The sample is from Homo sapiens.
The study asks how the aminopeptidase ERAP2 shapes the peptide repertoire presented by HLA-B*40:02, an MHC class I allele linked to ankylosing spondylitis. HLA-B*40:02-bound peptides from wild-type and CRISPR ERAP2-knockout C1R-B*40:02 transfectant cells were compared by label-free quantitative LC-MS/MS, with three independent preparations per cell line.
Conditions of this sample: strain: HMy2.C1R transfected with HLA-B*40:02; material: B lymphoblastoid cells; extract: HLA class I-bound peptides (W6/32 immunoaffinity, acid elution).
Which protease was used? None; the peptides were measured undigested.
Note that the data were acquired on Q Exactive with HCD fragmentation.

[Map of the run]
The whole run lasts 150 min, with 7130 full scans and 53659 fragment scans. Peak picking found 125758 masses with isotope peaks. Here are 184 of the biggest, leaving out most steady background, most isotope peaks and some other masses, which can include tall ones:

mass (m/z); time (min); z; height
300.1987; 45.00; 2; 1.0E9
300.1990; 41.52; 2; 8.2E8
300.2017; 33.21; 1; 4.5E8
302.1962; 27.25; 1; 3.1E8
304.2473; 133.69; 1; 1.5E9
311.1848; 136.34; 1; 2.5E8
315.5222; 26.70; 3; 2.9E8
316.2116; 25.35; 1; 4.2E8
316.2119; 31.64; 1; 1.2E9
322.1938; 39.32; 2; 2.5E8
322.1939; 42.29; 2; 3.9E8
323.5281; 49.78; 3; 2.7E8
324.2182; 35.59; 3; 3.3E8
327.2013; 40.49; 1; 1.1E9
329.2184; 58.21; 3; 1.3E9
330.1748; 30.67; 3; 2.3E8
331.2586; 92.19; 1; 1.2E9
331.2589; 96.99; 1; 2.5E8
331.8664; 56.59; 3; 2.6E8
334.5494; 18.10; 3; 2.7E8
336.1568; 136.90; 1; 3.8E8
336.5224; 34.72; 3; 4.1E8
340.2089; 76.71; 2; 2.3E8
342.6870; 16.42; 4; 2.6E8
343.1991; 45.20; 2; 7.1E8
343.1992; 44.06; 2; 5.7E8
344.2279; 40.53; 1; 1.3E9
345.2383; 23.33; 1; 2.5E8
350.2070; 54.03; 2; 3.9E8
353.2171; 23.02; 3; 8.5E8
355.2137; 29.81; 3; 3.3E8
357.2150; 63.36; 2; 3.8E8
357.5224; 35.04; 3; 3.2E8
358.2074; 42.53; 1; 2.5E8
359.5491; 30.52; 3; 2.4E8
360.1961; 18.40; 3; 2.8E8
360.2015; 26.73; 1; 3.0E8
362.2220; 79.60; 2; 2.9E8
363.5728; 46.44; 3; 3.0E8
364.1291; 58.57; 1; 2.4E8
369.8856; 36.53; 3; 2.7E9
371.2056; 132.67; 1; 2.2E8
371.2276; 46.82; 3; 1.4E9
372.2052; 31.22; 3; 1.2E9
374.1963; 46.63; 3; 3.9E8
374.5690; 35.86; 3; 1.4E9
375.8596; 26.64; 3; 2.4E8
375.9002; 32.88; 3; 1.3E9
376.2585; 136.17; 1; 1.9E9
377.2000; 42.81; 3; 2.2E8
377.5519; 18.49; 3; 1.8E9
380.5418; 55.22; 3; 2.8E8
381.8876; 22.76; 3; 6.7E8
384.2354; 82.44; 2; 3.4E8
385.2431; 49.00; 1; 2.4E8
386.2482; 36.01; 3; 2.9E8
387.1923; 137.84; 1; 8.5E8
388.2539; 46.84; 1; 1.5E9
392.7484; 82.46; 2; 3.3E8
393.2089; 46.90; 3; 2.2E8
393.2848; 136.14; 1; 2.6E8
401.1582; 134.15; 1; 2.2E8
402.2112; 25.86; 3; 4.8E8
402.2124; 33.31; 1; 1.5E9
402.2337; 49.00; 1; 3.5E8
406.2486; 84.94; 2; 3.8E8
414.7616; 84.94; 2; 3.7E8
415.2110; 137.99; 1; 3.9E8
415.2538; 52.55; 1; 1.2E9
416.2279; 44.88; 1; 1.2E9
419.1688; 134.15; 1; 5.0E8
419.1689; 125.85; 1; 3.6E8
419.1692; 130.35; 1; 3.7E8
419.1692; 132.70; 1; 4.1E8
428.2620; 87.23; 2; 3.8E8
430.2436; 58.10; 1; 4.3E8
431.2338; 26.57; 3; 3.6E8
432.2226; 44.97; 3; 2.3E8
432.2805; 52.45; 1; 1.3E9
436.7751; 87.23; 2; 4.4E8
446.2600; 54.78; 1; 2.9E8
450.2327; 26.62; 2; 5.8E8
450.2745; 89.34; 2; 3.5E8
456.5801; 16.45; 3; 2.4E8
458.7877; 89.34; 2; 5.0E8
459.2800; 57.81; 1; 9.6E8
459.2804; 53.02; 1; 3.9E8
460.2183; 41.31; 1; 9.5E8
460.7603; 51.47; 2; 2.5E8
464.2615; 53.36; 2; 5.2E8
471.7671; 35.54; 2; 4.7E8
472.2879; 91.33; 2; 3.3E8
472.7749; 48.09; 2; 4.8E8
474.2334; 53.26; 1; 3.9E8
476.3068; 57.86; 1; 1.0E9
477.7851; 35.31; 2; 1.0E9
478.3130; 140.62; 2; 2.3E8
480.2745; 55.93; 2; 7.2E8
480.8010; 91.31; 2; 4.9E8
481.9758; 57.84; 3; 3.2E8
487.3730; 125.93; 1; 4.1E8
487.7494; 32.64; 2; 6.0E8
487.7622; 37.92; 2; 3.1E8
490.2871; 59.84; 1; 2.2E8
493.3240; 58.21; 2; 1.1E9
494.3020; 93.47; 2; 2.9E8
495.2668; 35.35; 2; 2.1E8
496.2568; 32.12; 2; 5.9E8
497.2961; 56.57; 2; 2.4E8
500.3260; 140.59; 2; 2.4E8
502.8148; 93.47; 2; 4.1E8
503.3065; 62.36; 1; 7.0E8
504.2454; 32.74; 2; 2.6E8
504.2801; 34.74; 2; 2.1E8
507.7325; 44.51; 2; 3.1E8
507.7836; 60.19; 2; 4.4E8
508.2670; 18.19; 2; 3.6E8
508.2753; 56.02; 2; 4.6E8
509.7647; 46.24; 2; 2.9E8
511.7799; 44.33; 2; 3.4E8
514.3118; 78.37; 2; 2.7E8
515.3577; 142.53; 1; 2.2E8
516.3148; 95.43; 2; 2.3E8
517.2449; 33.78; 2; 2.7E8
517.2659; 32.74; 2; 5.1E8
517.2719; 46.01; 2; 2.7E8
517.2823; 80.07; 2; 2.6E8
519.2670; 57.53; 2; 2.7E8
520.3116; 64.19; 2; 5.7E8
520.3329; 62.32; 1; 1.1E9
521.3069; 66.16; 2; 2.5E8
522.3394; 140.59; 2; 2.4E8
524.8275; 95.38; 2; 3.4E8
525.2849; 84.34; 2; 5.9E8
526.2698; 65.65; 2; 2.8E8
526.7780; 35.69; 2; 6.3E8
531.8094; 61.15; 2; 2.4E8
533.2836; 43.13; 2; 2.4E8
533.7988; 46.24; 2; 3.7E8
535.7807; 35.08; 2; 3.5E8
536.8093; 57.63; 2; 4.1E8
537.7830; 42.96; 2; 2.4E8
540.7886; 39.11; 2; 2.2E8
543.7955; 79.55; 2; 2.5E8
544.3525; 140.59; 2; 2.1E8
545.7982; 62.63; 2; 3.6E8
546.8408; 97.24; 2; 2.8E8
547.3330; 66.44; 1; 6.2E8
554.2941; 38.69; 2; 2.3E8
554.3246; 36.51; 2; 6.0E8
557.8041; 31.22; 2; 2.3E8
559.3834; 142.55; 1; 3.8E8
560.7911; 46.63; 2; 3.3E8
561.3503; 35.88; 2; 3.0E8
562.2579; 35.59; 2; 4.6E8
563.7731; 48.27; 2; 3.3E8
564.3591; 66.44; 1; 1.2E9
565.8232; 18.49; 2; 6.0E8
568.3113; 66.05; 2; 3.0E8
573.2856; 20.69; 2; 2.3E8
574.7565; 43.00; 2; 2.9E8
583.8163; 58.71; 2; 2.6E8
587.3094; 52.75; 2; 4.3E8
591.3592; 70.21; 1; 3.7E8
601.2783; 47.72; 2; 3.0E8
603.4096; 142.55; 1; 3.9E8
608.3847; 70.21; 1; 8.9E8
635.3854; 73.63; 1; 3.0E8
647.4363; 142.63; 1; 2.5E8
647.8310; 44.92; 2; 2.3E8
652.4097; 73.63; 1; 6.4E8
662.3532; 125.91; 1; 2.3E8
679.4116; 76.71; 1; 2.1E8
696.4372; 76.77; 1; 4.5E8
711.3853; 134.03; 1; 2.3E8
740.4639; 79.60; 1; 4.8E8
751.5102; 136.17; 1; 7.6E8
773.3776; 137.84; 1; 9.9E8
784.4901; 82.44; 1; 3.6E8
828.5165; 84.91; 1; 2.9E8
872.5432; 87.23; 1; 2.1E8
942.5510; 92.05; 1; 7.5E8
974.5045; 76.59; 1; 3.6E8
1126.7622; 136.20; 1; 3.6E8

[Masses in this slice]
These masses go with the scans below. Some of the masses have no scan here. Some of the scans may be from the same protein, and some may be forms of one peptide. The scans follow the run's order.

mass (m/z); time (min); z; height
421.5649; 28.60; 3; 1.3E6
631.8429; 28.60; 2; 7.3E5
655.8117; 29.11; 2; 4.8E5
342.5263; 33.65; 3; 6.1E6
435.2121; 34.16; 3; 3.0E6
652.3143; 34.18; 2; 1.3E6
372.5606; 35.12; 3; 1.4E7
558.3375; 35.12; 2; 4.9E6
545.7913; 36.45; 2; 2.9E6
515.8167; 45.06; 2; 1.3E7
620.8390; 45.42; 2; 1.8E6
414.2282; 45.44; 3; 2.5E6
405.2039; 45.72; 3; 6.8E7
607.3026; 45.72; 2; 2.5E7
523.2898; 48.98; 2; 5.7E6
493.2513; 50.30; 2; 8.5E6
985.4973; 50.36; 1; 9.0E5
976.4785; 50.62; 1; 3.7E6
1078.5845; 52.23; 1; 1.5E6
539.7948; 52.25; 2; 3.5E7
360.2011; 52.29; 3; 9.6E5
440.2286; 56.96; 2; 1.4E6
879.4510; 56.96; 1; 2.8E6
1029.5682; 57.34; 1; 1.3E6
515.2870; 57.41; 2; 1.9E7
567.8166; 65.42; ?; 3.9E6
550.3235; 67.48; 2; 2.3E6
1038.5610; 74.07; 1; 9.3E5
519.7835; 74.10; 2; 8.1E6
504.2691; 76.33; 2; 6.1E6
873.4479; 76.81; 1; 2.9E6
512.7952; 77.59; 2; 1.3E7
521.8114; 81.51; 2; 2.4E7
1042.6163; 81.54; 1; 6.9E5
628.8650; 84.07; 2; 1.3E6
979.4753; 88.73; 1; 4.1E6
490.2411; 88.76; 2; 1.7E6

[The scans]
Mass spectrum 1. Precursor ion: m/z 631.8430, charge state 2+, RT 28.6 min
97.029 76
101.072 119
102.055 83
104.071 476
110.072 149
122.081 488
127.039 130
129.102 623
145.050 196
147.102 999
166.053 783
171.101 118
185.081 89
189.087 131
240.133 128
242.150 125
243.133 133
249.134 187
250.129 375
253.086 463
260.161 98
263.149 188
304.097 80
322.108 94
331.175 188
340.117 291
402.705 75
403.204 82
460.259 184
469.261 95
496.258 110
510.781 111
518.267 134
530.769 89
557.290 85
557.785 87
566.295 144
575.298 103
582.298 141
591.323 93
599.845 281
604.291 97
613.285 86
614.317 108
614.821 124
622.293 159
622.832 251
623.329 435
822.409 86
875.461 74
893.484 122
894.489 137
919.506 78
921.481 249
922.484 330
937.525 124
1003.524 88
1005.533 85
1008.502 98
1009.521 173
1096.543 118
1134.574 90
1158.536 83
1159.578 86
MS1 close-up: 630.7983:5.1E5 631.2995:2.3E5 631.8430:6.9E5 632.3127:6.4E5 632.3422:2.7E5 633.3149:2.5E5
Match: KEM[Oxidation]IKTQQQL, 0.99
Source protein: Afadin- and alpha-actinin-binding protein (SSX2IP, Q9Y2D8)
Identified fragments: prec-NH3++ = 623.33, prec-CH4SO++ = 599.85, prec-H2O++ = 622.83, b9++ = 566.30, b4+ = 518.27, y2-NH3+ = 243.13, b2-H2O+ = 240.13, y2-H2O+ = 242.15, imm(Q) = 101.07, y2+ = 260.16, y9+ = 1134.57, b8+ = 1003.52, b9-NH3++ = 557.79, b9-H2O++ = 557.29, y8+ = 1005.53, imm(E) = 102.06, b7+ = 875.46

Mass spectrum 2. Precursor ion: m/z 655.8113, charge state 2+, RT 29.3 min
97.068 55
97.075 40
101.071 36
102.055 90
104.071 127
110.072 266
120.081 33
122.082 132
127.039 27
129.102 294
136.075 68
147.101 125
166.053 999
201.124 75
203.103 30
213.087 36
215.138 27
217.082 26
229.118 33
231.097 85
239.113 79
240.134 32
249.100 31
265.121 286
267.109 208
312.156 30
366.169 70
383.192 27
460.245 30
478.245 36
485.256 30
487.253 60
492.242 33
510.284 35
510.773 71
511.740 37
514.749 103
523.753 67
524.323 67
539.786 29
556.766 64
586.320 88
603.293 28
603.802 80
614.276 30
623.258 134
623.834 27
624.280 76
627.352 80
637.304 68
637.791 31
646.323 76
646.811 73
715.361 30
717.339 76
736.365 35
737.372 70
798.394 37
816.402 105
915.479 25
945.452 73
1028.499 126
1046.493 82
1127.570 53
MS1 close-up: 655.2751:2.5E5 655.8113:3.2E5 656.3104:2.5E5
Match: TEKQTEVETVM[Oxidation], 0.99
Source protein: Bystin (BYSL, Q13895)
Identified fragments: y1+ = 166.05, y2+ = 265.12, b7+ = 816.40, b9-H2O++ = 514.75, imm(E) = 102.06, b2+ = 231.10, b9+ = 1046.49, b6+ = 717.34, y2-CH4SO+ = 201.12, prec-H2O++ = 646.81, b8+ = 945.45, y3+ = 366.17, b9++ = 523.75, b4+ = 487.25, b7-H2O+ = 798.39, imm(Q) = 101.07, b2-H2O+ = 213.09, internal EV = 229.12, a2+ = 203.10

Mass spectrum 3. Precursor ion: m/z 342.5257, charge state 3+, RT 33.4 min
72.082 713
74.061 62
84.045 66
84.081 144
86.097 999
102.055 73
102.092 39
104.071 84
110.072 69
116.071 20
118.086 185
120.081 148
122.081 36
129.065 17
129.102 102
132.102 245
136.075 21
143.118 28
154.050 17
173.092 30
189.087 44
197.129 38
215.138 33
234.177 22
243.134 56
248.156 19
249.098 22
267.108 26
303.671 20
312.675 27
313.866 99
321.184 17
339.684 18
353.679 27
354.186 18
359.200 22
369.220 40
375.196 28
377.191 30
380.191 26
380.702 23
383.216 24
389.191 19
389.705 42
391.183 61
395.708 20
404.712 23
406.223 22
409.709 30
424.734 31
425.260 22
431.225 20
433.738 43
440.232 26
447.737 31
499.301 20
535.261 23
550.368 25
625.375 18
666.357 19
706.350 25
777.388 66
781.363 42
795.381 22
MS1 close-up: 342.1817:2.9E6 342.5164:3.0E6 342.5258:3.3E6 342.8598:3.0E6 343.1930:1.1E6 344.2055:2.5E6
Match: IEHSKAVEI, 0.90
Source protein: PDZ domain-containing protein 11 (PDZD11, Q5EBL8)
Identified fragments: imm(L/I) = 86.10, imm(V) = 72.08, y1+ = 132.10, imm(K-NH3) = 84.08, imm(E) = 102.06, imm(H) = 110.07, imm(E-H2O) = 84.05, b2+ = 243.13, a2+ = 215.14, b8++ = 447.74, internal EH = 267.11, b3+ = 380.19, b7++ = 383.22, internal EH-H2O = 249.10, b6+ = 666.36

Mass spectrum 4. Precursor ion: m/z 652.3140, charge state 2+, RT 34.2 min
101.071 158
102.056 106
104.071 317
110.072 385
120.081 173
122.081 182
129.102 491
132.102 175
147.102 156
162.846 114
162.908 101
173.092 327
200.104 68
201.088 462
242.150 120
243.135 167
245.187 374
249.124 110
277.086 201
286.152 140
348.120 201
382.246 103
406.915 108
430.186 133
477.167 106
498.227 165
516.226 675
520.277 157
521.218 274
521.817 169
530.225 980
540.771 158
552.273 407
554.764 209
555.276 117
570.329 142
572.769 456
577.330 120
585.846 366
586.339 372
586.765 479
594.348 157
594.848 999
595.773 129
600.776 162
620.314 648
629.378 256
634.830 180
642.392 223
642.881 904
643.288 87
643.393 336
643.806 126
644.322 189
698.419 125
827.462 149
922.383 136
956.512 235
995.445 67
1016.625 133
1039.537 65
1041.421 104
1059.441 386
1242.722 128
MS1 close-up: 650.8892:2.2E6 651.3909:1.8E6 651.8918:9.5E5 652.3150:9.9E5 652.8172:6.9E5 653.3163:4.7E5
Match: AEM[Oxidation]EEKTSHIL, 0.99
Source protein: Golgin subfamily B member 1 (GOLGB1, Q14789)
Identified fragments: b9++ = 530.23, prec-CH4SO++ = 620.31, b10++ = 586.77, b2+ = 201.09, y9++ = 552.27, b9+ = 1059.44, imm(H) = 110.07, y2+ = 245.19, a2+ = 173.09, b9-H2O++ = 521.22, y8+ = 956.51, b3+ = 348.12, y1+ = 132.10, y9-CH4SO++ = 520.28, y7+ = 827.46, y5+ = 570.33, b8+ = 922.38, prec-NH3++ = 643.81, y6+ = 698.42, b4+ = 477.17, imm(E) = 102.06, b9-H2O+ = 1041.42, y3+ = 382.25, b9-CH4SO+ = 995.45, y9-CH4SO+ = 1039.54

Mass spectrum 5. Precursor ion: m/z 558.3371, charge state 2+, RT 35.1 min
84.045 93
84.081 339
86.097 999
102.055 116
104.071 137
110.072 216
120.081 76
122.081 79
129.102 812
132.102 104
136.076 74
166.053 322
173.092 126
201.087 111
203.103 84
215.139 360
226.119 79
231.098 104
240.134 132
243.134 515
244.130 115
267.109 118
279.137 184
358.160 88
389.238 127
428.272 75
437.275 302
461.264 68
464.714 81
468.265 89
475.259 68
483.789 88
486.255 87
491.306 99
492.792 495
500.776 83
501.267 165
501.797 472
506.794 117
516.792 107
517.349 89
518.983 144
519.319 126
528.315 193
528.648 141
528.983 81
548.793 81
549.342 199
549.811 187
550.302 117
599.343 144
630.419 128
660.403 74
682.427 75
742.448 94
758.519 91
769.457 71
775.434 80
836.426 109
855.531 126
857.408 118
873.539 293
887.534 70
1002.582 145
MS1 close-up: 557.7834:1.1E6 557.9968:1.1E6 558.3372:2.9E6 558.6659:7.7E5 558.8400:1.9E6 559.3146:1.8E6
Match: IEDKLKKEL, 0.99
Source protein: Golgin subfamily B member 1 (GOLGB1, Q14789)
Identified fragments: imm(L/I) = 86.10, b2+ = 243.13, b8++ = 492.79, y8++ = 501.80, a2+ = 215.14, imm(K-NH3) = 84.08, y7++ = 437.28, y7+ = 873.54, prec-H2O++ = 549.34, y8+ = 1002.58, b5+ = 599.34, y5+ = 630.42, y3+ = 389.24, b7+ = 855.53, imm(E) = 102.06, internal DK = 244.13, y1+ = 132.10, imm(E-H2O) = 84.05, y6+ = 758.52, b3+ = 358.16, b8-H2O++ = 483.79, b4+ = 486.26, b7++ = 428.27

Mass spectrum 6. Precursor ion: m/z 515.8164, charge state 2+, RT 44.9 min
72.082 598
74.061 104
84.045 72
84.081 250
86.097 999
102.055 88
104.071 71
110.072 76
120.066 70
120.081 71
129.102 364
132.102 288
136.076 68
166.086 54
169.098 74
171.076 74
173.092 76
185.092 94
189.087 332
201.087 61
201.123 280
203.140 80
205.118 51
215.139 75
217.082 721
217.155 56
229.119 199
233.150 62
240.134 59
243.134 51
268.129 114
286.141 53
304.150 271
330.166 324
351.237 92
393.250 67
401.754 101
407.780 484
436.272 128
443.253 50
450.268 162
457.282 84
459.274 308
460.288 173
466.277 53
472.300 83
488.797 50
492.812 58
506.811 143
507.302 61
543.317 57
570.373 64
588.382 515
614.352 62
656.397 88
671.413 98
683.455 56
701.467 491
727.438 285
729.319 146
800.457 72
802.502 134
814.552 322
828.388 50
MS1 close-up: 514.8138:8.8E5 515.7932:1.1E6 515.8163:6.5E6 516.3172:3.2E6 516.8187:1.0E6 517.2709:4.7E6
Match: SELLKRTAL, 0.99
Source protein: Origin recognition complex subunit 4 (ORC4, O43929)
Identified fragments: imm(L/I) = 86.10, b2+ = 217.08, y5+ = 588.38, y6+ = 701.47, y7++ = 407.78, a2+ = 189.09, b3+ = 330.17, y7+ = 814.55, y1+ = 132.10, imm(K-NH3) = 84.08, y4+ = 460.29, b8++ = 450.27, prec-H2O++ = 506.81, imm(T) = 74.06, y6++ = 351.24, imm(E) = 102.06, y8++ = 472.30, y2+ = 203.14, internal TA = 173.09, internal EL-CO = 215.14, imm(E-H2O) = 84.05, y5-H2O+ = 570.37, prec-NH3++ = 507.30, y6-H2O+ = 683.46, internal EL = 243.13, b4+ = 443.25

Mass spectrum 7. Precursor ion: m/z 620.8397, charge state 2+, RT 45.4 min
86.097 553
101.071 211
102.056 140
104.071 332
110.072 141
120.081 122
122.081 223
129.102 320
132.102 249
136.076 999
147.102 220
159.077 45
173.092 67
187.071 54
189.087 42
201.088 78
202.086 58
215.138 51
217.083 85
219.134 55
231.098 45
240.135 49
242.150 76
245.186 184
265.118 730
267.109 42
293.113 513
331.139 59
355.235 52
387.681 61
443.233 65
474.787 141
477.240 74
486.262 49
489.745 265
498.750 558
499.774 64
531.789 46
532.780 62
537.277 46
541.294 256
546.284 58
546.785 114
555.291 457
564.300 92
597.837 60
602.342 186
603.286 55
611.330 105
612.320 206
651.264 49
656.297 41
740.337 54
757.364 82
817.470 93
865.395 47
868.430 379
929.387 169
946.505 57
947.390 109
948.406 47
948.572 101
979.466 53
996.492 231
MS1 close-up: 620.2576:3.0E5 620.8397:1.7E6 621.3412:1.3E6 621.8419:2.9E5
Match: YEYRQKQIL, 0.99
Source protein: Afadin- and alpha-actinin-binding protein (SSX2IP, Q9Y2D8)
Identified fragments: imm(Y) = 136.08, a2+ = 265.12, b7++ = 498.75, imm(L/I) = 86.10, b2+ = 293.11, b8++ = 555.29, b6+ = 868.43, b7-H2O++ = 489.75, y1+ = 132.10, b7+ = 996.49, imm(Q) = 101.07, prec-NH3++ = 612.32, y2+ = 245.19, y7++ = 474.79, imm(E) = 102.06, y7+ = 948.57, internal QI = 242.15, b8-H2O++ = 546.28, b5+ = 740.34, b7-NH3+ = 979.47, y3-H2O+ = 355.24

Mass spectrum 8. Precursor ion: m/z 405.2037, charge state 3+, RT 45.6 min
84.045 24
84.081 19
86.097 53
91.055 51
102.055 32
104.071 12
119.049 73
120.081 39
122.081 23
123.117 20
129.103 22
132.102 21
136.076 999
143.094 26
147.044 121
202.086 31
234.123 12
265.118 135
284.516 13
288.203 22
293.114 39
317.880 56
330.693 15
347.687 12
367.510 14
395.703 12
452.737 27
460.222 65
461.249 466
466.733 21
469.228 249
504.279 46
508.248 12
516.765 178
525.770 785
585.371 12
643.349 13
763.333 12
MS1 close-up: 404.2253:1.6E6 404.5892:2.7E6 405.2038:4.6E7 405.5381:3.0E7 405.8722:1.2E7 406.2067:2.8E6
Match: YENFRSERL, 0.99
Source protein: Septin-2 (SEPTIN2, Q15019)
Identified fragments: imm(Y) = 136.08, y8++ = 525.77, y7++ = 461.25, y8-H2O++ = 516.77, a2+ = 265.12, imm(L/I) = 86.10, y4+ = 504.28, imm(F) = 120.08, b2+ = 293.11, imm(E) = 102.06, y7-NH3++ = 452.74, imm(E-H2O) = 84.05, y2+ = 288.20, y1+ = 132.10, y5++ = 330.69, y5-NH3+ = 643.35

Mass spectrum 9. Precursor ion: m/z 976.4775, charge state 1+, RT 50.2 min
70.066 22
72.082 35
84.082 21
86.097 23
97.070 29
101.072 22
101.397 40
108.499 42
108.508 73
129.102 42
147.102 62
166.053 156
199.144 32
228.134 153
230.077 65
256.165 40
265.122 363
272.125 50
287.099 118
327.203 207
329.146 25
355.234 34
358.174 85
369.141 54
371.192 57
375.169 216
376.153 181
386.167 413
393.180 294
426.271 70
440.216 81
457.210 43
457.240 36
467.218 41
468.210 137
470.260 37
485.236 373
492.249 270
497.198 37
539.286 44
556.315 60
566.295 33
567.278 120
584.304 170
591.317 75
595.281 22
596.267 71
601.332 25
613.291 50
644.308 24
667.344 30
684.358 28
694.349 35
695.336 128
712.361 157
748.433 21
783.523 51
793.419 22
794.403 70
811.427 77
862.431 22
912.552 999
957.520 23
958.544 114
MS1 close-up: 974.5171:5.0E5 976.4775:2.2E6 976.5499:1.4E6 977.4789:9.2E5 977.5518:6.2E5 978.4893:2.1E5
Match: NDGVVVQVM[Oxidation], 0.99
Source protein: Ras GTPase-activating protein-binding protein 1 (G3BP1, Q13283)
Identified fragments: b4+ = 386.17, b5+ = 485.24, y2+ = 265.12, y3+ = 393.18, y4+ = 492.25, y3-H2O+ = 375.17, internal VVQ = 327.20, b6+ = 584.30, b7+ = 712.36, y1+ = 166.05, internal VQ = 228.13, b5-NH3+ = 468.21, b7-NH3+ = 695.34, b6-NH3+ = 567.28, b3+ = 287.10, a4+ = 358.17, b8+ = 811.43, y5+ = 591.32, b8-NH3+ = 794.40, internal VVVQ = 426.27, b2+ = 230.08, internal DGVV = 371.19, b4-NH3+ = 369.14, internal DGV = 272.13, internal GVV = 256.17, a5+ = 457.24, b7-H2O+ = 694.35, imm(V) = 72.08, internal GVVV = 355.23, b6-H2O+ = 566.30, internal VV = 199.14, b8-H2O+ = 793.42, y8+ = 862.43, imm(Q) = 101.07

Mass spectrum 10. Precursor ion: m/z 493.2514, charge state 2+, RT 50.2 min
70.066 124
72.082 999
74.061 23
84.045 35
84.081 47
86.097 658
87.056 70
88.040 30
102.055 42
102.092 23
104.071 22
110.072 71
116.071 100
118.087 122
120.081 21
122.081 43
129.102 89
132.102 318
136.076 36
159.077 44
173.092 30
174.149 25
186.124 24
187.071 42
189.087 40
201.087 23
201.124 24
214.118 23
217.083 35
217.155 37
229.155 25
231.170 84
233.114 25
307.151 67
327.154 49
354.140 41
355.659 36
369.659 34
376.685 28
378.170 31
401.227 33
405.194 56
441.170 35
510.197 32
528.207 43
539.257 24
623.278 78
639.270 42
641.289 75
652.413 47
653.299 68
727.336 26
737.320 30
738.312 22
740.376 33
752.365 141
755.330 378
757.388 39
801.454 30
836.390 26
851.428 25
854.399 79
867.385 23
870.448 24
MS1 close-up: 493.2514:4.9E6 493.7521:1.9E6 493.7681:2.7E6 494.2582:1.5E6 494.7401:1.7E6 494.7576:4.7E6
Match: SEHSSINVL, 0.99
Source protein: Afadin- and alpha-actinin-binding protein (SSX2IP, Q9Y2D8)
Identified fragments: imm(V) = 72.08, imm(L/I) = 86.10, b7+ = 755.33, y1+ = 132.10, y2+ = 231.17, b8+ = 854.40, b6-H2O+ = 623.28, b6+ = 641.29, imm(H) = 110.07, imm(N) = 87.06, b5+ = 528.21, imm(E) = 102.06, b3+ = 354.14, a2+ = 189.09, b4+ = 441.17, b2+ = 217.08, imm(E-H2O) = 84.05, b7-NH3++ = 369.66, b5-H2O+ = 510.20, b7++ = 378.17, b7-H2O+ = 737.32, a7+ = 727.34, b8-H2O+ = 836.39, internal SI = 201.12, internal NV-CO = 186.12, internal NV = 214.12, b7-NH3+ = 738.31

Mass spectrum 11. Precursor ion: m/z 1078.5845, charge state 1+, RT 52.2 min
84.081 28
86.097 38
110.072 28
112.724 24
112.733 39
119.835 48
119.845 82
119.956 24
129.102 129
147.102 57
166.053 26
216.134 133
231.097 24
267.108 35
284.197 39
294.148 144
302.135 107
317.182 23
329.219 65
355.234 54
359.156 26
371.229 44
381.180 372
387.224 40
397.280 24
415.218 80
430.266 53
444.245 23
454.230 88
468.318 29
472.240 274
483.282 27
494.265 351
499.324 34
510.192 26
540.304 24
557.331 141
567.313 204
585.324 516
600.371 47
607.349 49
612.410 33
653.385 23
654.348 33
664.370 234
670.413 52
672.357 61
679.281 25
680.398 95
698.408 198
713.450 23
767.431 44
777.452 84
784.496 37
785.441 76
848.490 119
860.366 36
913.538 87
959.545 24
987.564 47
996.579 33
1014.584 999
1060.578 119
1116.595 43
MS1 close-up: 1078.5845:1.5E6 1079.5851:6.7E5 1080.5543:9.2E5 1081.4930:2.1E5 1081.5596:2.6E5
Match: TEAIGIISKM[Oxidation], 0.99
Source protein: Condensin complex subunit 1 (NCAPD2, Q15021)
Identified fragments: prec-CH4SO+ = 1014.58, b6+ = 585.32, y3+ = 381.18, y4+ = 494.27, b5+ = 472.24, y6+ = 664.37, b6-H2O+ = 567.31, b7+ = 698.41, y2+ = 294.15, a6+ = 557.33, internal SK = 216.13, prec-H2O+ = 1060.58, y8+ = 848.49, b3+ = 302.14, b7-H2O+ = 680.40, b5-H2O+ = 454.23, b9+ = 913.54, y7+ = 777.45, b4+ = 415.22, b8+ = 785.44, internal ISK = 329.22, internal AIGI = 355.23, y4-CH4SO+ = 430.27, a7+ = 670.41, y5+ = 607.35, y6-CH4SO+ = 600.37, internal GIIS = 371.23, b8-H2O+ = 767.43, a4+ = 387.22, internal IGI = 284.20, imm(L/I) = 86.10, y8-CH4SO+ = 784.50, imm(K-NH3) = 84.08, y1+ = 166.05, internal IGII = 397.28, b2+ = 231.10, a5+ = 444.25, y3-CH4SO+ = 317.18

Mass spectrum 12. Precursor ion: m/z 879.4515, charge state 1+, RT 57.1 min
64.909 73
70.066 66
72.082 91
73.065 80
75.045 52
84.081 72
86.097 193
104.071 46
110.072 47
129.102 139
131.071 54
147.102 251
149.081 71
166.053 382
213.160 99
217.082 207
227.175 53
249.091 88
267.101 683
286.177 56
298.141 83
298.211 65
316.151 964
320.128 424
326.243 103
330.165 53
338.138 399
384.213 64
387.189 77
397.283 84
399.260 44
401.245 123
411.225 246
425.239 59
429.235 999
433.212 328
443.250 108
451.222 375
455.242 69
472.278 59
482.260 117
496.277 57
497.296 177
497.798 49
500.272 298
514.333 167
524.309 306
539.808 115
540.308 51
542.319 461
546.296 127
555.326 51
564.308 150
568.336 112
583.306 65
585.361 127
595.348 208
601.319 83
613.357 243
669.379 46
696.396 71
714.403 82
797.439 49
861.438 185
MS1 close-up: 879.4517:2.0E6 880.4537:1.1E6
Match: SEVLLATM[Oxidation], 0.99
Source protein: Nuclear pore complex protein Nup93 (NUP93, Q8N1F7)
Identified fragments: b4+ = 429.24, b3+ = 316.15, y2+ = 267.10, b5+ = 542.32, y3-H2O+ = 320.13, y3+ = 338.14, y1+ = 166.05, y4+ = 451.22, y4-H2O+ = 433.21, b5-H2O+ = 524.31, b4-H2O+ = 411.23, b6+ = 613.36, b6-H2O+ = 595.35, b2+ = 217.08, imm(L/I) = 86.10, prec-H2O+ = 861.44, y5+ = 564.31, y5-H2O+ = 546.30, a6+ = 585.36, internal VLL = 326.24, internal VL = 213.16, imm(V) = 72.08, y2-H2O+ = 249.09, internal VLLA = 397.28, b7+ = 714.40, b7-H2O+ = 696.40, internal LLA = 298.21, internal LAT = 286.18, internal LL = 227.18, internal LLAT = 399.26

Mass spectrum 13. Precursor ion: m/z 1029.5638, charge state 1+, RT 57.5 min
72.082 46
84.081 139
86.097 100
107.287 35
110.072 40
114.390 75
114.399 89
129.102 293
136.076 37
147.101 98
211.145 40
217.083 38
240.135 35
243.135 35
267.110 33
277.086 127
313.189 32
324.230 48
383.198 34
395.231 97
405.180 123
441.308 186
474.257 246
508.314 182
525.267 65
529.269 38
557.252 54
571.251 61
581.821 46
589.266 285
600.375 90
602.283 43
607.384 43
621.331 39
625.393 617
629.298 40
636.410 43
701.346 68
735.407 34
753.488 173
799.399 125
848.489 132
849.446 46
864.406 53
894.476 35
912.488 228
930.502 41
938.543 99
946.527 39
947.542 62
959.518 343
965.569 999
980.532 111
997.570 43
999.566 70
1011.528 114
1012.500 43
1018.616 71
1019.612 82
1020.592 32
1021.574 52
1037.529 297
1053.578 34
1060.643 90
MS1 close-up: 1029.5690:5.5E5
Match: M[Oxidation]EKPSPLLV, 0.99
Source protein: Ras GTPase-activating protein-binding protein 1 (G3BP1, Q13283) (or a close relative)
Identified fragments: prec-CH4SO+ = 965.57, y6+ = 625.39, b5+ = 589.27, b8+ = 912.49, y4+ = 441.31, internal PSPLL = 508.31, y7+ = 753.49, imm(K-NH3) = 84.08, b8-CH4SO+ = 848.49, b2+ = 277.09, b7+ = 799.40, b3+ = 405.18, imm(L/I) = 86.10, internal PSPL = 395.23, b5-CH4SO+ = 525.27, b5-H2O+ = 571.25, internal PLL = 324.23, imm(V) = 72.08, y6-H2O+ = 607.38, b8-H2O+ = 894.48, b7-CH4SO+ = 735.41, internal KPS = 313.19

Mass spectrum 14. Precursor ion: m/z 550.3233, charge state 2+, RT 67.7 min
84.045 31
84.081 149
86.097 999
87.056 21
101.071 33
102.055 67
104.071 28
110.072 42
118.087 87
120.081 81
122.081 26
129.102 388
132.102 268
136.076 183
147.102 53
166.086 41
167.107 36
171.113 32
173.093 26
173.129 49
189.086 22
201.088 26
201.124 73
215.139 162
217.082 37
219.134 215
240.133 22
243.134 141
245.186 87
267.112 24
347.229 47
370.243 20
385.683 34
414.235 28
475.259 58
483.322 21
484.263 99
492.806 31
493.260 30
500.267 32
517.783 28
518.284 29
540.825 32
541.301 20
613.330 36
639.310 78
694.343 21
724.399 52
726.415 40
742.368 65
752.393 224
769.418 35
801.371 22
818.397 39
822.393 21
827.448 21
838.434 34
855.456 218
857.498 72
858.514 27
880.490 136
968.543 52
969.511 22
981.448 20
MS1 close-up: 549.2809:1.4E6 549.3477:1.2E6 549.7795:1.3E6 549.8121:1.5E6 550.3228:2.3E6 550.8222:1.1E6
Match: LENEKGALLL, 0.55; alternatively LEALWELLL, 0.10
Source protein: Golgin subfamily B member 1 (GOLGB1, Q14789), if the peptide is right
Identified fragments, assuming the first: imm(L/I) = 86.10, y1+ = 132.10, b8+ = 855.46, a2+ = 215.14, imm(K-NH3) = 84.08, b2+ = 243.13, y2+ = 245.19, y8+ = 857.50, imm(E) = 102.06, b7+ = 742.37, b9+ = 968.54, b8-NH3+ = 838.43, imm(E-H2O) = 84.05, y9-NH3+ = 969.51, imm(N) = 87.06, internal KGAL = 370.24

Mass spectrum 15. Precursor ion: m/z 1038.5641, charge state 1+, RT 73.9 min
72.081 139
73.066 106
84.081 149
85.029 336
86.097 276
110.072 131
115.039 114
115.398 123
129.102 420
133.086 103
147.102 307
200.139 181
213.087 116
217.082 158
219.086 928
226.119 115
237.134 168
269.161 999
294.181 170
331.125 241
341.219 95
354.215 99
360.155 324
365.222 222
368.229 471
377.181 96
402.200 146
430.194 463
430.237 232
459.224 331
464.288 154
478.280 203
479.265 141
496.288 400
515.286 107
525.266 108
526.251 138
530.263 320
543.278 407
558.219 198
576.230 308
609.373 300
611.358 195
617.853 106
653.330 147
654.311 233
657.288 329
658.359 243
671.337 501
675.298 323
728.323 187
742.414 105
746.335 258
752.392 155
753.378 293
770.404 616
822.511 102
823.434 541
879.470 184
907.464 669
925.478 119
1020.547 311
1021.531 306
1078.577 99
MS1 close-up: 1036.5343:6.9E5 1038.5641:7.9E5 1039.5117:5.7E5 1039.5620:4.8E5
Match: SENVLQVHL, 0.90
Source protein: Origin recognition complex subunit 4 (ORC4, O43929)
Identified fragments: y2+ = 269.16, b8+ = 907.46, b7+ = 770.40, b6+ = 671.34, y3+ = 368.23, b4+ = 430.19, b5+ = 543.28, y4+ = 496.29, prec-H2O+ = 1020.55, prec-NH3+ = 1021.53, y5+ = 609.37, b7-NH3+ = 753.38, imm(L/I) = 86.10, b3+ = 331.13, b6-NH3+ = 654.31, y4-H2O+ = 478.28, a8+ = 879.47, internal VH = 237.13, b2+ = 217.08, b7-H2O+ = 752.39, b6-H2O+ = 653.33, a4+ = 402.20, y4-NH3+ = 479.27, imm(V) = 72.08, b5-NH3+ = 526.25, imm(H) = 110.07, b5-H2O+ = 525.27, a5+ = 515.29, a7+ = 742.41, internal VLQ = 341.22
Another precursor seems to contribute: SEPDFVAKF, charge 1, m/z 1039.51; its peaks: y2+ = 294.18, y4+ = 464.29, b5+ = 576.23, y5+ = 611.36, b6+ = 675.30, b7+ = 746.34, y7+ = 823.43

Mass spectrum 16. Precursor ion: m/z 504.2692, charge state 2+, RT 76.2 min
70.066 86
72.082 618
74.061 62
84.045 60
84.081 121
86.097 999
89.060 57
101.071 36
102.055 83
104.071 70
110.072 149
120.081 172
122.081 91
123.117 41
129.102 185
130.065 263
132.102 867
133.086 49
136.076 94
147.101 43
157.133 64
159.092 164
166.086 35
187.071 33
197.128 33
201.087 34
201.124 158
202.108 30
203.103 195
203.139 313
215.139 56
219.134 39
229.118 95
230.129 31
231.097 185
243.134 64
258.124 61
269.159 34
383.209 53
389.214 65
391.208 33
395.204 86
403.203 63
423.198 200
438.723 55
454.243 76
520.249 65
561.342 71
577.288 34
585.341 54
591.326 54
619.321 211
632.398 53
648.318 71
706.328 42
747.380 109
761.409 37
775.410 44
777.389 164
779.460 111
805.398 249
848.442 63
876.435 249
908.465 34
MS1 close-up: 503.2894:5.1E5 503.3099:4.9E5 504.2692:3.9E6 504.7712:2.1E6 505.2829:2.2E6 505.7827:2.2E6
Match: VEGHPVWAL, 0.99
Source protein: Nuclear pore complex protein Nup93 (NUP93, Q8N1F7)
Identified fragments: imm(L/I) = 86.10, y1+ = 132.10, imm(V) = 72.08, y2+ = 203.14, b7+ = 805.40, b8+ = 876.44, b6+ = 619.32, b4+ = 423.20, imm(W) = 159.09, a2+ = 201.12, imm(H) = 110.07, b2+ = 229.12, a4+ = 395.20, imm(P) = 70.07, imm(E) = 102.06, internal PVWA = 454.24, y3+ = 389.21, b5+ = 520.25, a8+ = 848.44, b7++ = 403.20, internal WA = 258.12, imm(E-H2O) = 84.05, b8++ = 438.72, y5+ = 585.34, a6+ = 591.33, internal PVW = 383.21, y8+ = 908.47, internal EG = 187.07, internal GHPV = 391.21, internal PV = 197.13, internal WA-CO = 230.13

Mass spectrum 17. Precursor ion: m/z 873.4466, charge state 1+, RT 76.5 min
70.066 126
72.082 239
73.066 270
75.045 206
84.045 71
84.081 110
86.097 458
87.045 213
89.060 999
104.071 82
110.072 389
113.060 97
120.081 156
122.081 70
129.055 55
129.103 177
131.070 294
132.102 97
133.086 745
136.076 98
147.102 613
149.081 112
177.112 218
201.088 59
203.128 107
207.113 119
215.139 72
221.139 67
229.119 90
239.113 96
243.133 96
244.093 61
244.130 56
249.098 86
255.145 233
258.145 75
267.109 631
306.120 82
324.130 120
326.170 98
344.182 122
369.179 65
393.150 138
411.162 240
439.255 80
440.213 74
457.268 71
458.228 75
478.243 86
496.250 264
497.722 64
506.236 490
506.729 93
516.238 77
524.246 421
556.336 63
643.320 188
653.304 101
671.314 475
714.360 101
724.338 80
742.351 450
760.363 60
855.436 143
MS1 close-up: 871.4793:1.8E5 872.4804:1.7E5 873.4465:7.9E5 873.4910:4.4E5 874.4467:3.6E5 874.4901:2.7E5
Match: HEGSIFAL, 0.99
Source protein: Echinoderm microtubule-associated protein-like 3 (EML3, Q32P44)
Identified fragments: b2+ = 267.11, b5-H2O+ = 506.24, b6+ = 671.31, imm(L/I) = 86.10, b7+ = 742.35, b5+ = 524.25, imm(H) = 110.07, a5+ = 496.25, b4+ = 411.16, a6+ = 643.32, imm(F) = 120.08, prec-H2O+ = 855.44, b4-H2O+ = 393.15, b3+ = 324.13, b6-H2O+ = 653.30, a7+ = 714.36, y1+ = 132.10, a2+ = 239.11, b7-H2O+ = 724.34, internal GSI = 258.15, imm(E-H2O) = 84.05

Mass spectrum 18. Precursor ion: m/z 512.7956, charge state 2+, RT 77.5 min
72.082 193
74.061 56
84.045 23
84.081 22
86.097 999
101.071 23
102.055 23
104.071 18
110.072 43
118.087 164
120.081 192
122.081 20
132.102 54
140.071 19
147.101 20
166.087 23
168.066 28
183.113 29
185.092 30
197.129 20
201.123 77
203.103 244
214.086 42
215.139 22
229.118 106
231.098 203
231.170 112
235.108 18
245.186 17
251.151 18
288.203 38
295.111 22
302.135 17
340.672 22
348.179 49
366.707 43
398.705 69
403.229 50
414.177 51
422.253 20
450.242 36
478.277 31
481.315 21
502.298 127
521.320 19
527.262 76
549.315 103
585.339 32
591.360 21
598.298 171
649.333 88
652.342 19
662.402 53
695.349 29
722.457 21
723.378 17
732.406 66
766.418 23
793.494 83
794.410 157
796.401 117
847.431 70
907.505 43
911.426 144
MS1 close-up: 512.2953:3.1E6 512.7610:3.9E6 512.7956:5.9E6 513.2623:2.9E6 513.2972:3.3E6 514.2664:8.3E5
Match: FEHLAPVLV, 0.99
Source protein: Condensin complex subunit 1 (NCAPD2, Q15021)
Identified fragments: imm(L/I) = 86.10, imm(V) = 72.08, imm(F) = 120.08, b5+ = 598.30, y1+ = 118.09, y2+ = 231.17, b4+ = 527.26, b3+ = 414.18, b6++ = 348.18, b8+ = 907.51, imm(H) = 110.07, b6+ = 695.35, imm(E) = 102.06, imm(E-H2O) = 84.05, internal PV = 197.13, internal HL = 251.15
Another precursor seems to contribute: IDFM[Oxidation]VDRL, charge 2, m/z 512.76; its peaks: y1+ = 132.10, b2+ = 229.12, y2+ = 288.20, y3+ = 403.23, y4+ = 502.30, y5+ = 649.33, y6+ = 796.40, y7+ = 911.43

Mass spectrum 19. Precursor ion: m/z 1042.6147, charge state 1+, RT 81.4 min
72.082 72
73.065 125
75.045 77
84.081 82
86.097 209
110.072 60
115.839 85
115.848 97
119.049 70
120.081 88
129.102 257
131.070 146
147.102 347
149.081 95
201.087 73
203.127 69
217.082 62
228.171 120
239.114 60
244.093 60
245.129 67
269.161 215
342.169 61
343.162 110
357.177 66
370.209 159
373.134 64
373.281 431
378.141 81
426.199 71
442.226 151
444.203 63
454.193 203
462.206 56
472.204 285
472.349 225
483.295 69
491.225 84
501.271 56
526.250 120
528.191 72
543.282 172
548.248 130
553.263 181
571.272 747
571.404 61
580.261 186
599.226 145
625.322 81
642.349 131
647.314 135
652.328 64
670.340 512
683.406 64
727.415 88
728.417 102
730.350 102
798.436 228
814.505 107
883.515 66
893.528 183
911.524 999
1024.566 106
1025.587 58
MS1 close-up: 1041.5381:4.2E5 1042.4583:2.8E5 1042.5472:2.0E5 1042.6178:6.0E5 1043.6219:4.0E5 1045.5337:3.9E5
Match: VEGADVVKLL, 0.99
Source protein: Hexokinase-1 (HK1, P19367)
Identified fragments: b9+ = 911.52, b6+ = 571.27, b7+ = 670.34, y3+ = 373.28, b5+ = 472.20, b8+ = 798.44, y4+ = 472.35, imm(L/I) = 86.10, b5-H2O+ = 454.19, b6-H2O+ = 553.26, a7+ = 642.35, internal VK = 228.17, internal GADV = 343.16, y8+ = 814.51, imm(K-NH3) = 84.08, imm(V) = 72.08, b4+ = 357.18, internal EGAD = 373.13, b7-H2O+ = 652.33, internal GAD = 244.09, prec-NH3+ = 1025.59

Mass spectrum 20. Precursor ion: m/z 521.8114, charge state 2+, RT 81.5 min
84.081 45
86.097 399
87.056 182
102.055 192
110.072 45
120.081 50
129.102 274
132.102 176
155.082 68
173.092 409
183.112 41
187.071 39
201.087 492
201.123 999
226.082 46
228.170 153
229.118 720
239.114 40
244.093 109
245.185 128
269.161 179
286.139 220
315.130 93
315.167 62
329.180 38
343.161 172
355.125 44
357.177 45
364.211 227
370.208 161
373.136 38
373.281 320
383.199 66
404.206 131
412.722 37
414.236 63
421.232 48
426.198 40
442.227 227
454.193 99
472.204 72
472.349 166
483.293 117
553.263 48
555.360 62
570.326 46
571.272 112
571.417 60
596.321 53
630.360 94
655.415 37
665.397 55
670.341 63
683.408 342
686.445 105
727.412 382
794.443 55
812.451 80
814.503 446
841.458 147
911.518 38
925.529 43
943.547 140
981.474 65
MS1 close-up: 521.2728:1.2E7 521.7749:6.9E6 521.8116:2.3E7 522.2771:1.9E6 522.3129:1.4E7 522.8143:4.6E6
Same neutral mass as scan 19, at another charge and at about the same time. Recurring here: that scan's b4+, b5+, b6+, b7+, b9+, y3+, y4+ and y8+.
Match: VEGADVVKLL, 0.99
Source protein: Hexokinase-1 (HK1, P19367)
Identified fragments: a2+ = 201.12, b2+ = 229.12, y8+ = 814.50, imm(L/I) = 86.10, y3+ = 373.28, b3+ = 286.14, imm(E) = 102.06, y1+ = 132.10, internal GADV = 343.16, y4+ = 472.35, internal VK = 228.17, y9+ = 943.55, y2+ = 245.19, b6+ = 571.27, internal GAD = 244.09, y6+ = 686.45, b5-H2O+ = 454.19, b5+ = 472.20, b7+ = 670.34, y5+ = 571.42, b6-H2O+ = 553.26, imm(K-NH3) = 84.08, b4+ = 357.18, y9-H2O+ = 925.53, internal EG = 187.07, b9+ = 911.52, internal EGAD = 373.14, a4+ = 329.18
Another precursor seems to contribute: AENPFLTHL, charge 2, m/z 521.27; its peaks: b2+ = 201.09, y2+ = 269.16, b3+ = 315.13, y3+ = 370.21, y4+ = 483.29, y5+ = 630.36, y6+ = 727.41, y7+ = 841.46

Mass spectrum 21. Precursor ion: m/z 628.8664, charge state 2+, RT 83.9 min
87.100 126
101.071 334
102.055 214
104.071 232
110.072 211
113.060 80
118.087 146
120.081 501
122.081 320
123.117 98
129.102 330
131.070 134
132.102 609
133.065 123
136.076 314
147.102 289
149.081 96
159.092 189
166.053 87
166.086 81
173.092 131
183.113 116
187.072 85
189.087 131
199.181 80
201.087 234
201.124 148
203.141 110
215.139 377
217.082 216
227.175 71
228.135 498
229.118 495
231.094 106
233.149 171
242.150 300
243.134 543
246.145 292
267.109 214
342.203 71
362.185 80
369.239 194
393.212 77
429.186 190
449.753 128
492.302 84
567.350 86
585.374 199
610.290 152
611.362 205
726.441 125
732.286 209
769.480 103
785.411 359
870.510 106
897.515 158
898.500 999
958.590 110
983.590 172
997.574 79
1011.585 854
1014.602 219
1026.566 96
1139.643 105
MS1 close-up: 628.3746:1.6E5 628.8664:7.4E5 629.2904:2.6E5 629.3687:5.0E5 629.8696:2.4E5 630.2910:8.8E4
Match: IESDRLALLQV, 0.99
Source protein: Hexokinase-1 (HK1, P19367) (or a close relative)
Identified fragments: b8+ = 898.50, b9+ = 1011.59, b2+ = 243.13, y2-H2O+ = 228.14, y2-NH3+ = 229.12, a2+ = 215.14, b7+ = 785.41, imm(Q) = 101.07, y2+ = 246.15, y9+ = 1014.60, imm(E) = 102.06, a9+ = 983.59, y1+ = 118.09, b8++ = 449.75, a8+ = 870.51, b10+ = 1139.64, y9-NH3+ = 997.57, b7++ = 393.21, y3-NH3+ = 342.20

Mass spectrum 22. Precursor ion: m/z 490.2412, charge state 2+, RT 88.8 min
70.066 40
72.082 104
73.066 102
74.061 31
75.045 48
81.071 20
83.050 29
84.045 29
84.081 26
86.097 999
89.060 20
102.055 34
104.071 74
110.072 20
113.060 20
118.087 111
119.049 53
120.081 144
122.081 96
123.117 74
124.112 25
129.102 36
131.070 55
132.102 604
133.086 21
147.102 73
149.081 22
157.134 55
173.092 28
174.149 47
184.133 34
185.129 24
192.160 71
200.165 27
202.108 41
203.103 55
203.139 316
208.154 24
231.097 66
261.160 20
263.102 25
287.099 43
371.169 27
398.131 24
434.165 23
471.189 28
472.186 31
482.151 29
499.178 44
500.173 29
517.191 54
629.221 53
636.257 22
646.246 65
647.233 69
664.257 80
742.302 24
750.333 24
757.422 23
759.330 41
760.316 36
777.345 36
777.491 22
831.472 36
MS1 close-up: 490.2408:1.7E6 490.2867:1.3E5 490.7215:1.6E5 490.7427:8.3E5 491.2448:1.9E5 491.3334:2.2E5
Match: TENGDFLAL, 0.99
Source protein: Hexokinase-1 (HK1, P19367)
Identified fragments: imm(L/I) = 86.10, y1+ = 132.10, y2+ = 203.14, imm(F) = 120.08, b6+ = 664.26, b6-NH3+ = 647.23, b2+ = 231.10, b6-H2O+ = 646.25, a2+ = 203.10, b5+ = 517.19, b5-H2O+ = 499.18, internal NGD = 287.10, b7-H2O+ = 759.33, b7-NH3+ = 760.32, b7+ = 777.35, imm(E) = 102.06, a1+ = 74.06, imm(E-H2O) = 84.05, internal DF = 263.10, y2-H2O+ = 185.13, internal NGDF = 434.17, internal FL = 261.16

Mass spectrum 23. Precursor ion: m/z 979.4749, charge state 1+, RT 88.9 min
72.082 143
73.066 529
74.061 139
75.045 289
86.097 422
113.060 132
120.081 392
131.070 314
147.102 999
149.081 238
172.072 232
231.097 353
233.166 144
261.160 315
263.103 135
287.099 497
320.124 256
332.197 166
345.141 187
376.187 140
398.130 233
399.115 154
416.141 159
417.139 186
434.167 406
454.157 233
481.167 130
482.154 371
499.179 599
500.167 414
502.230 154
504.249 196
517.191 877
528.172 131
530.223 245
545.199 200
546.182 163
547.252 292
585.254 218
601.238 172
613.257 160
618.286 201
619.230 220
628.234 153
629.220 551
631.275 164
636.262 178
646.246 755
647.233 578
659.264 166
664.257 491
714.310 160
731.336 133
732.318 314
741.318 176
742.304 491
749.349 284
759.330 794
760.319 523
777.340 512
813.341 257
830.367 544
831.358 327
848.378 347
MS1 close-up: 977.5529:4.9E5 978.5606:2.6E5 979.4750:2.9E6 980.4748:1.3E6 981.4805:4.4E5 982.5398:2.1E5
The same neutral mass as scan 22, in a different charge state and at about the same time. The peaks in common include that scan's b2+, b5+, b6+ and b7+.
Match: TENGDFLAL, 0.99
Source protein: Hexokinase-1 (HK1, P19367)
Identified fragments: b5+ = 517.19, b7-H2O+ = 759.33, b6-H2O+ = 646.25, b5-H2O+ = 499.18, b6-NH3+ = 647.23, b8-H2O+ = 830.37, b7-NH3+ = 760.32, b7+ = 777.34, internal NGD = 287.10, b6+ = 664.26, imm(L/I) = 86.10, b5-NH3+ = 500.17, internal NGDF = 434.17, imm(F) = 120.08, b2+ = 231.10, b8+ = 848.38, b8-NH3+ = 831.36, internal FL = 261.16, a7+ = 749.35, internal GDF = 320.12, internal NG = 172.07, b3+ = 345.14, a6+ = 636.26, internal FLA = 332.20, internal ENGD = 416.14, internal FL-CO = 233.17, internal DFL = 376.19, a1+ = 74.06, internal DF = 263.10

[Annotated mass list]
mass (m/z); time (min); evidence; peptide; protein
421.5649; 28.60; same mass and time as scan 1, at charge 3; KEM[Oxidation]IKTQQQL; SSX2IP
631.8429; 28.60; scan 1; KEM[Oxidation]IKTQQQL; SSX2IP
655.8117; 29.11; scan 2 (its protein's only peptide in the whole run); TEKQTEVETVM[Oxidation]; BYSL (rests on one peptide)
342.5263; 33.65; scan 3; IEHSKAVEI; PDZD11
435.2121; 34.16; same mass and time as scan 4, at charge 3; AEM[Oxidation]EEKTSHIL; GOLGB1
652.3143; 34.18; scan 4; AEM[Oxidation]EEKTSHIL; GOLGB1
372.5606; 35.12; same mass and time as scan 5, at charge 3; IEDKLKKEL; GOLGB1
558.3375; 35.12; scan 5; IEDKLKKEL; GOLGB1
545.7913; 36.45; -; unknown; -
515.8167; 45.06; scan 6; SELLKRTAL; ORC4
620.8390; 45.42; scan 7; YEYRQKQIL; SSX2IP
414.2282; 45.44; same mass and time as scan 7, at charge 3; YEYRQKQIL; SSX2IP
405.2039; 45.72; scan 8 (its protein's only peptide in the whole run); YENFRSERL; SEPTIN2 (rests on one peptide)
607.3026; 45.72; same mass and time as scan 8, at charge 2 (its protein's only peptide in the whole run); YENFRSERL; SEPTIN2 (rests on one peptide)
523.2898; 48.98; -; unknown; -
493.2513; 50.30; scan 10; SEHSSINVL; SSX2IP
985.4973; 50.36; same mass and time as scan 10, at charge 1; SEHSSINVL; SSX2IP
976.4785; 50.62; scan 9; NDGVVVQVM[Oxidation]; G3BP1
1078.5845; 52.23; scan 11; TEAIGIISKM[Oxidation]; NCAPD2
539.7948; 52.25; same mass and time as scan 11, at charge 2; TEAIGIISKM[Oxidation]; NCAPD2
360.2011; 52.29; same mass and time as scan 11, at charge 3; TEAIGIISKM[Oxidation]; NCAPD2
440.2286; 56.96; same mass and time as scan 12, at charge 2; SEVLLATM[Oxidation]; NUP93
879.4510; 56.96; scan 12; SEVLLATM[Oxidation]; NUP93
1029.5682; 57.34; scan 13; M[Oxidation]EKPSPLLV; G3BP1 (or a close relative)
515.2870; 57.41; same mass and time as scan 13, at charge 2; M[Oxidation]EKPSPLLV; G3BP1 (or a close relative)
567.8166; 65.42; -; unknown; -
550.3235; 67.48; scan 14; LENEKGALLL (uncertain); GOLGB1, if the peptide is right
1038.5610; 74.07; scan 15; SENVLQVHL; ORC4
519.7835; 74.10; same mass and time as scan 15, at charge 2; SENVLQVHL; ORC4
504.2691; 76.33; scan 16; VEGHPVWAL; NUP93
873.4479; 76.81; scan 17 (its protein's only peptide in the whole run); HEGSIFAL; EML3 (rests on one peptide)
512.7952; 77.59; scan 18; FEHLAPVLV; NCAPD2
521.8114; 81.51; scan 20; VEGADVVKLL; HK1
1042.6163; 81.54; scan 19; VEGADVVKLL; HK1
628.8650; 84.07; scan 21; IESDRLALLQV; HK1 (or a close relative)
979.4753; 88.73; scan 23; TENGDFLAL; HK1
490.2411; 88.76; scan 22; TENGDFLAL; HK1

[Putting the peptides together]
- Scans 1, 7 and 10: 3 peptides of Afadin- and alpha-actinin-binding protein (SSX2IP, Q9Y2D8). These scans cover residues 263-271, 394-403 and 554-562 of its 614 residues.
- Scans 4 and 5: 2 peptides of Golgin subfamily B member 1 (GOLGB1, Q14789). These scans cover residues 372-382 and 2676-2684 of its 3259 residues. Scan 14 may belong here too.
- Scans 6 and 15: 2 peptides of Origin recognition complex subunit 4 (ORC4, O43929). These scans cover residues 48-56 and 91-99 of its 436 residues.
- Scans 9 and 13: 2 peptides of Ras GTPase-activating protein-binding protein 1 (G3BP1, Q13283). These scans cover residues 3-11 and 87-95 of its 466 residues. 1 of the peptides could also come from a close relative.
- Scans 11 and 18: 2 peptides of Condensin complex subunit 1 (NCAPD2, Q15021). These scans cover residues 251-259 and 635-644 of its 1401 residues.
- Scans 12 and 16: 2 peptides of Nuclear pore complex protein Nup93 (NUP93, Q8N1F7). These scans cover residues 313-321 and 746-753 of its 819 residues.
- Scans 19, 20, 21, 22 and 23: 3 peptides of Hexokinase-1 (HK1, P19367). These scans cover residues 180-189, 523-531 and 790-800 of its 917 residues. 1 of the peptides could also come from a close relative.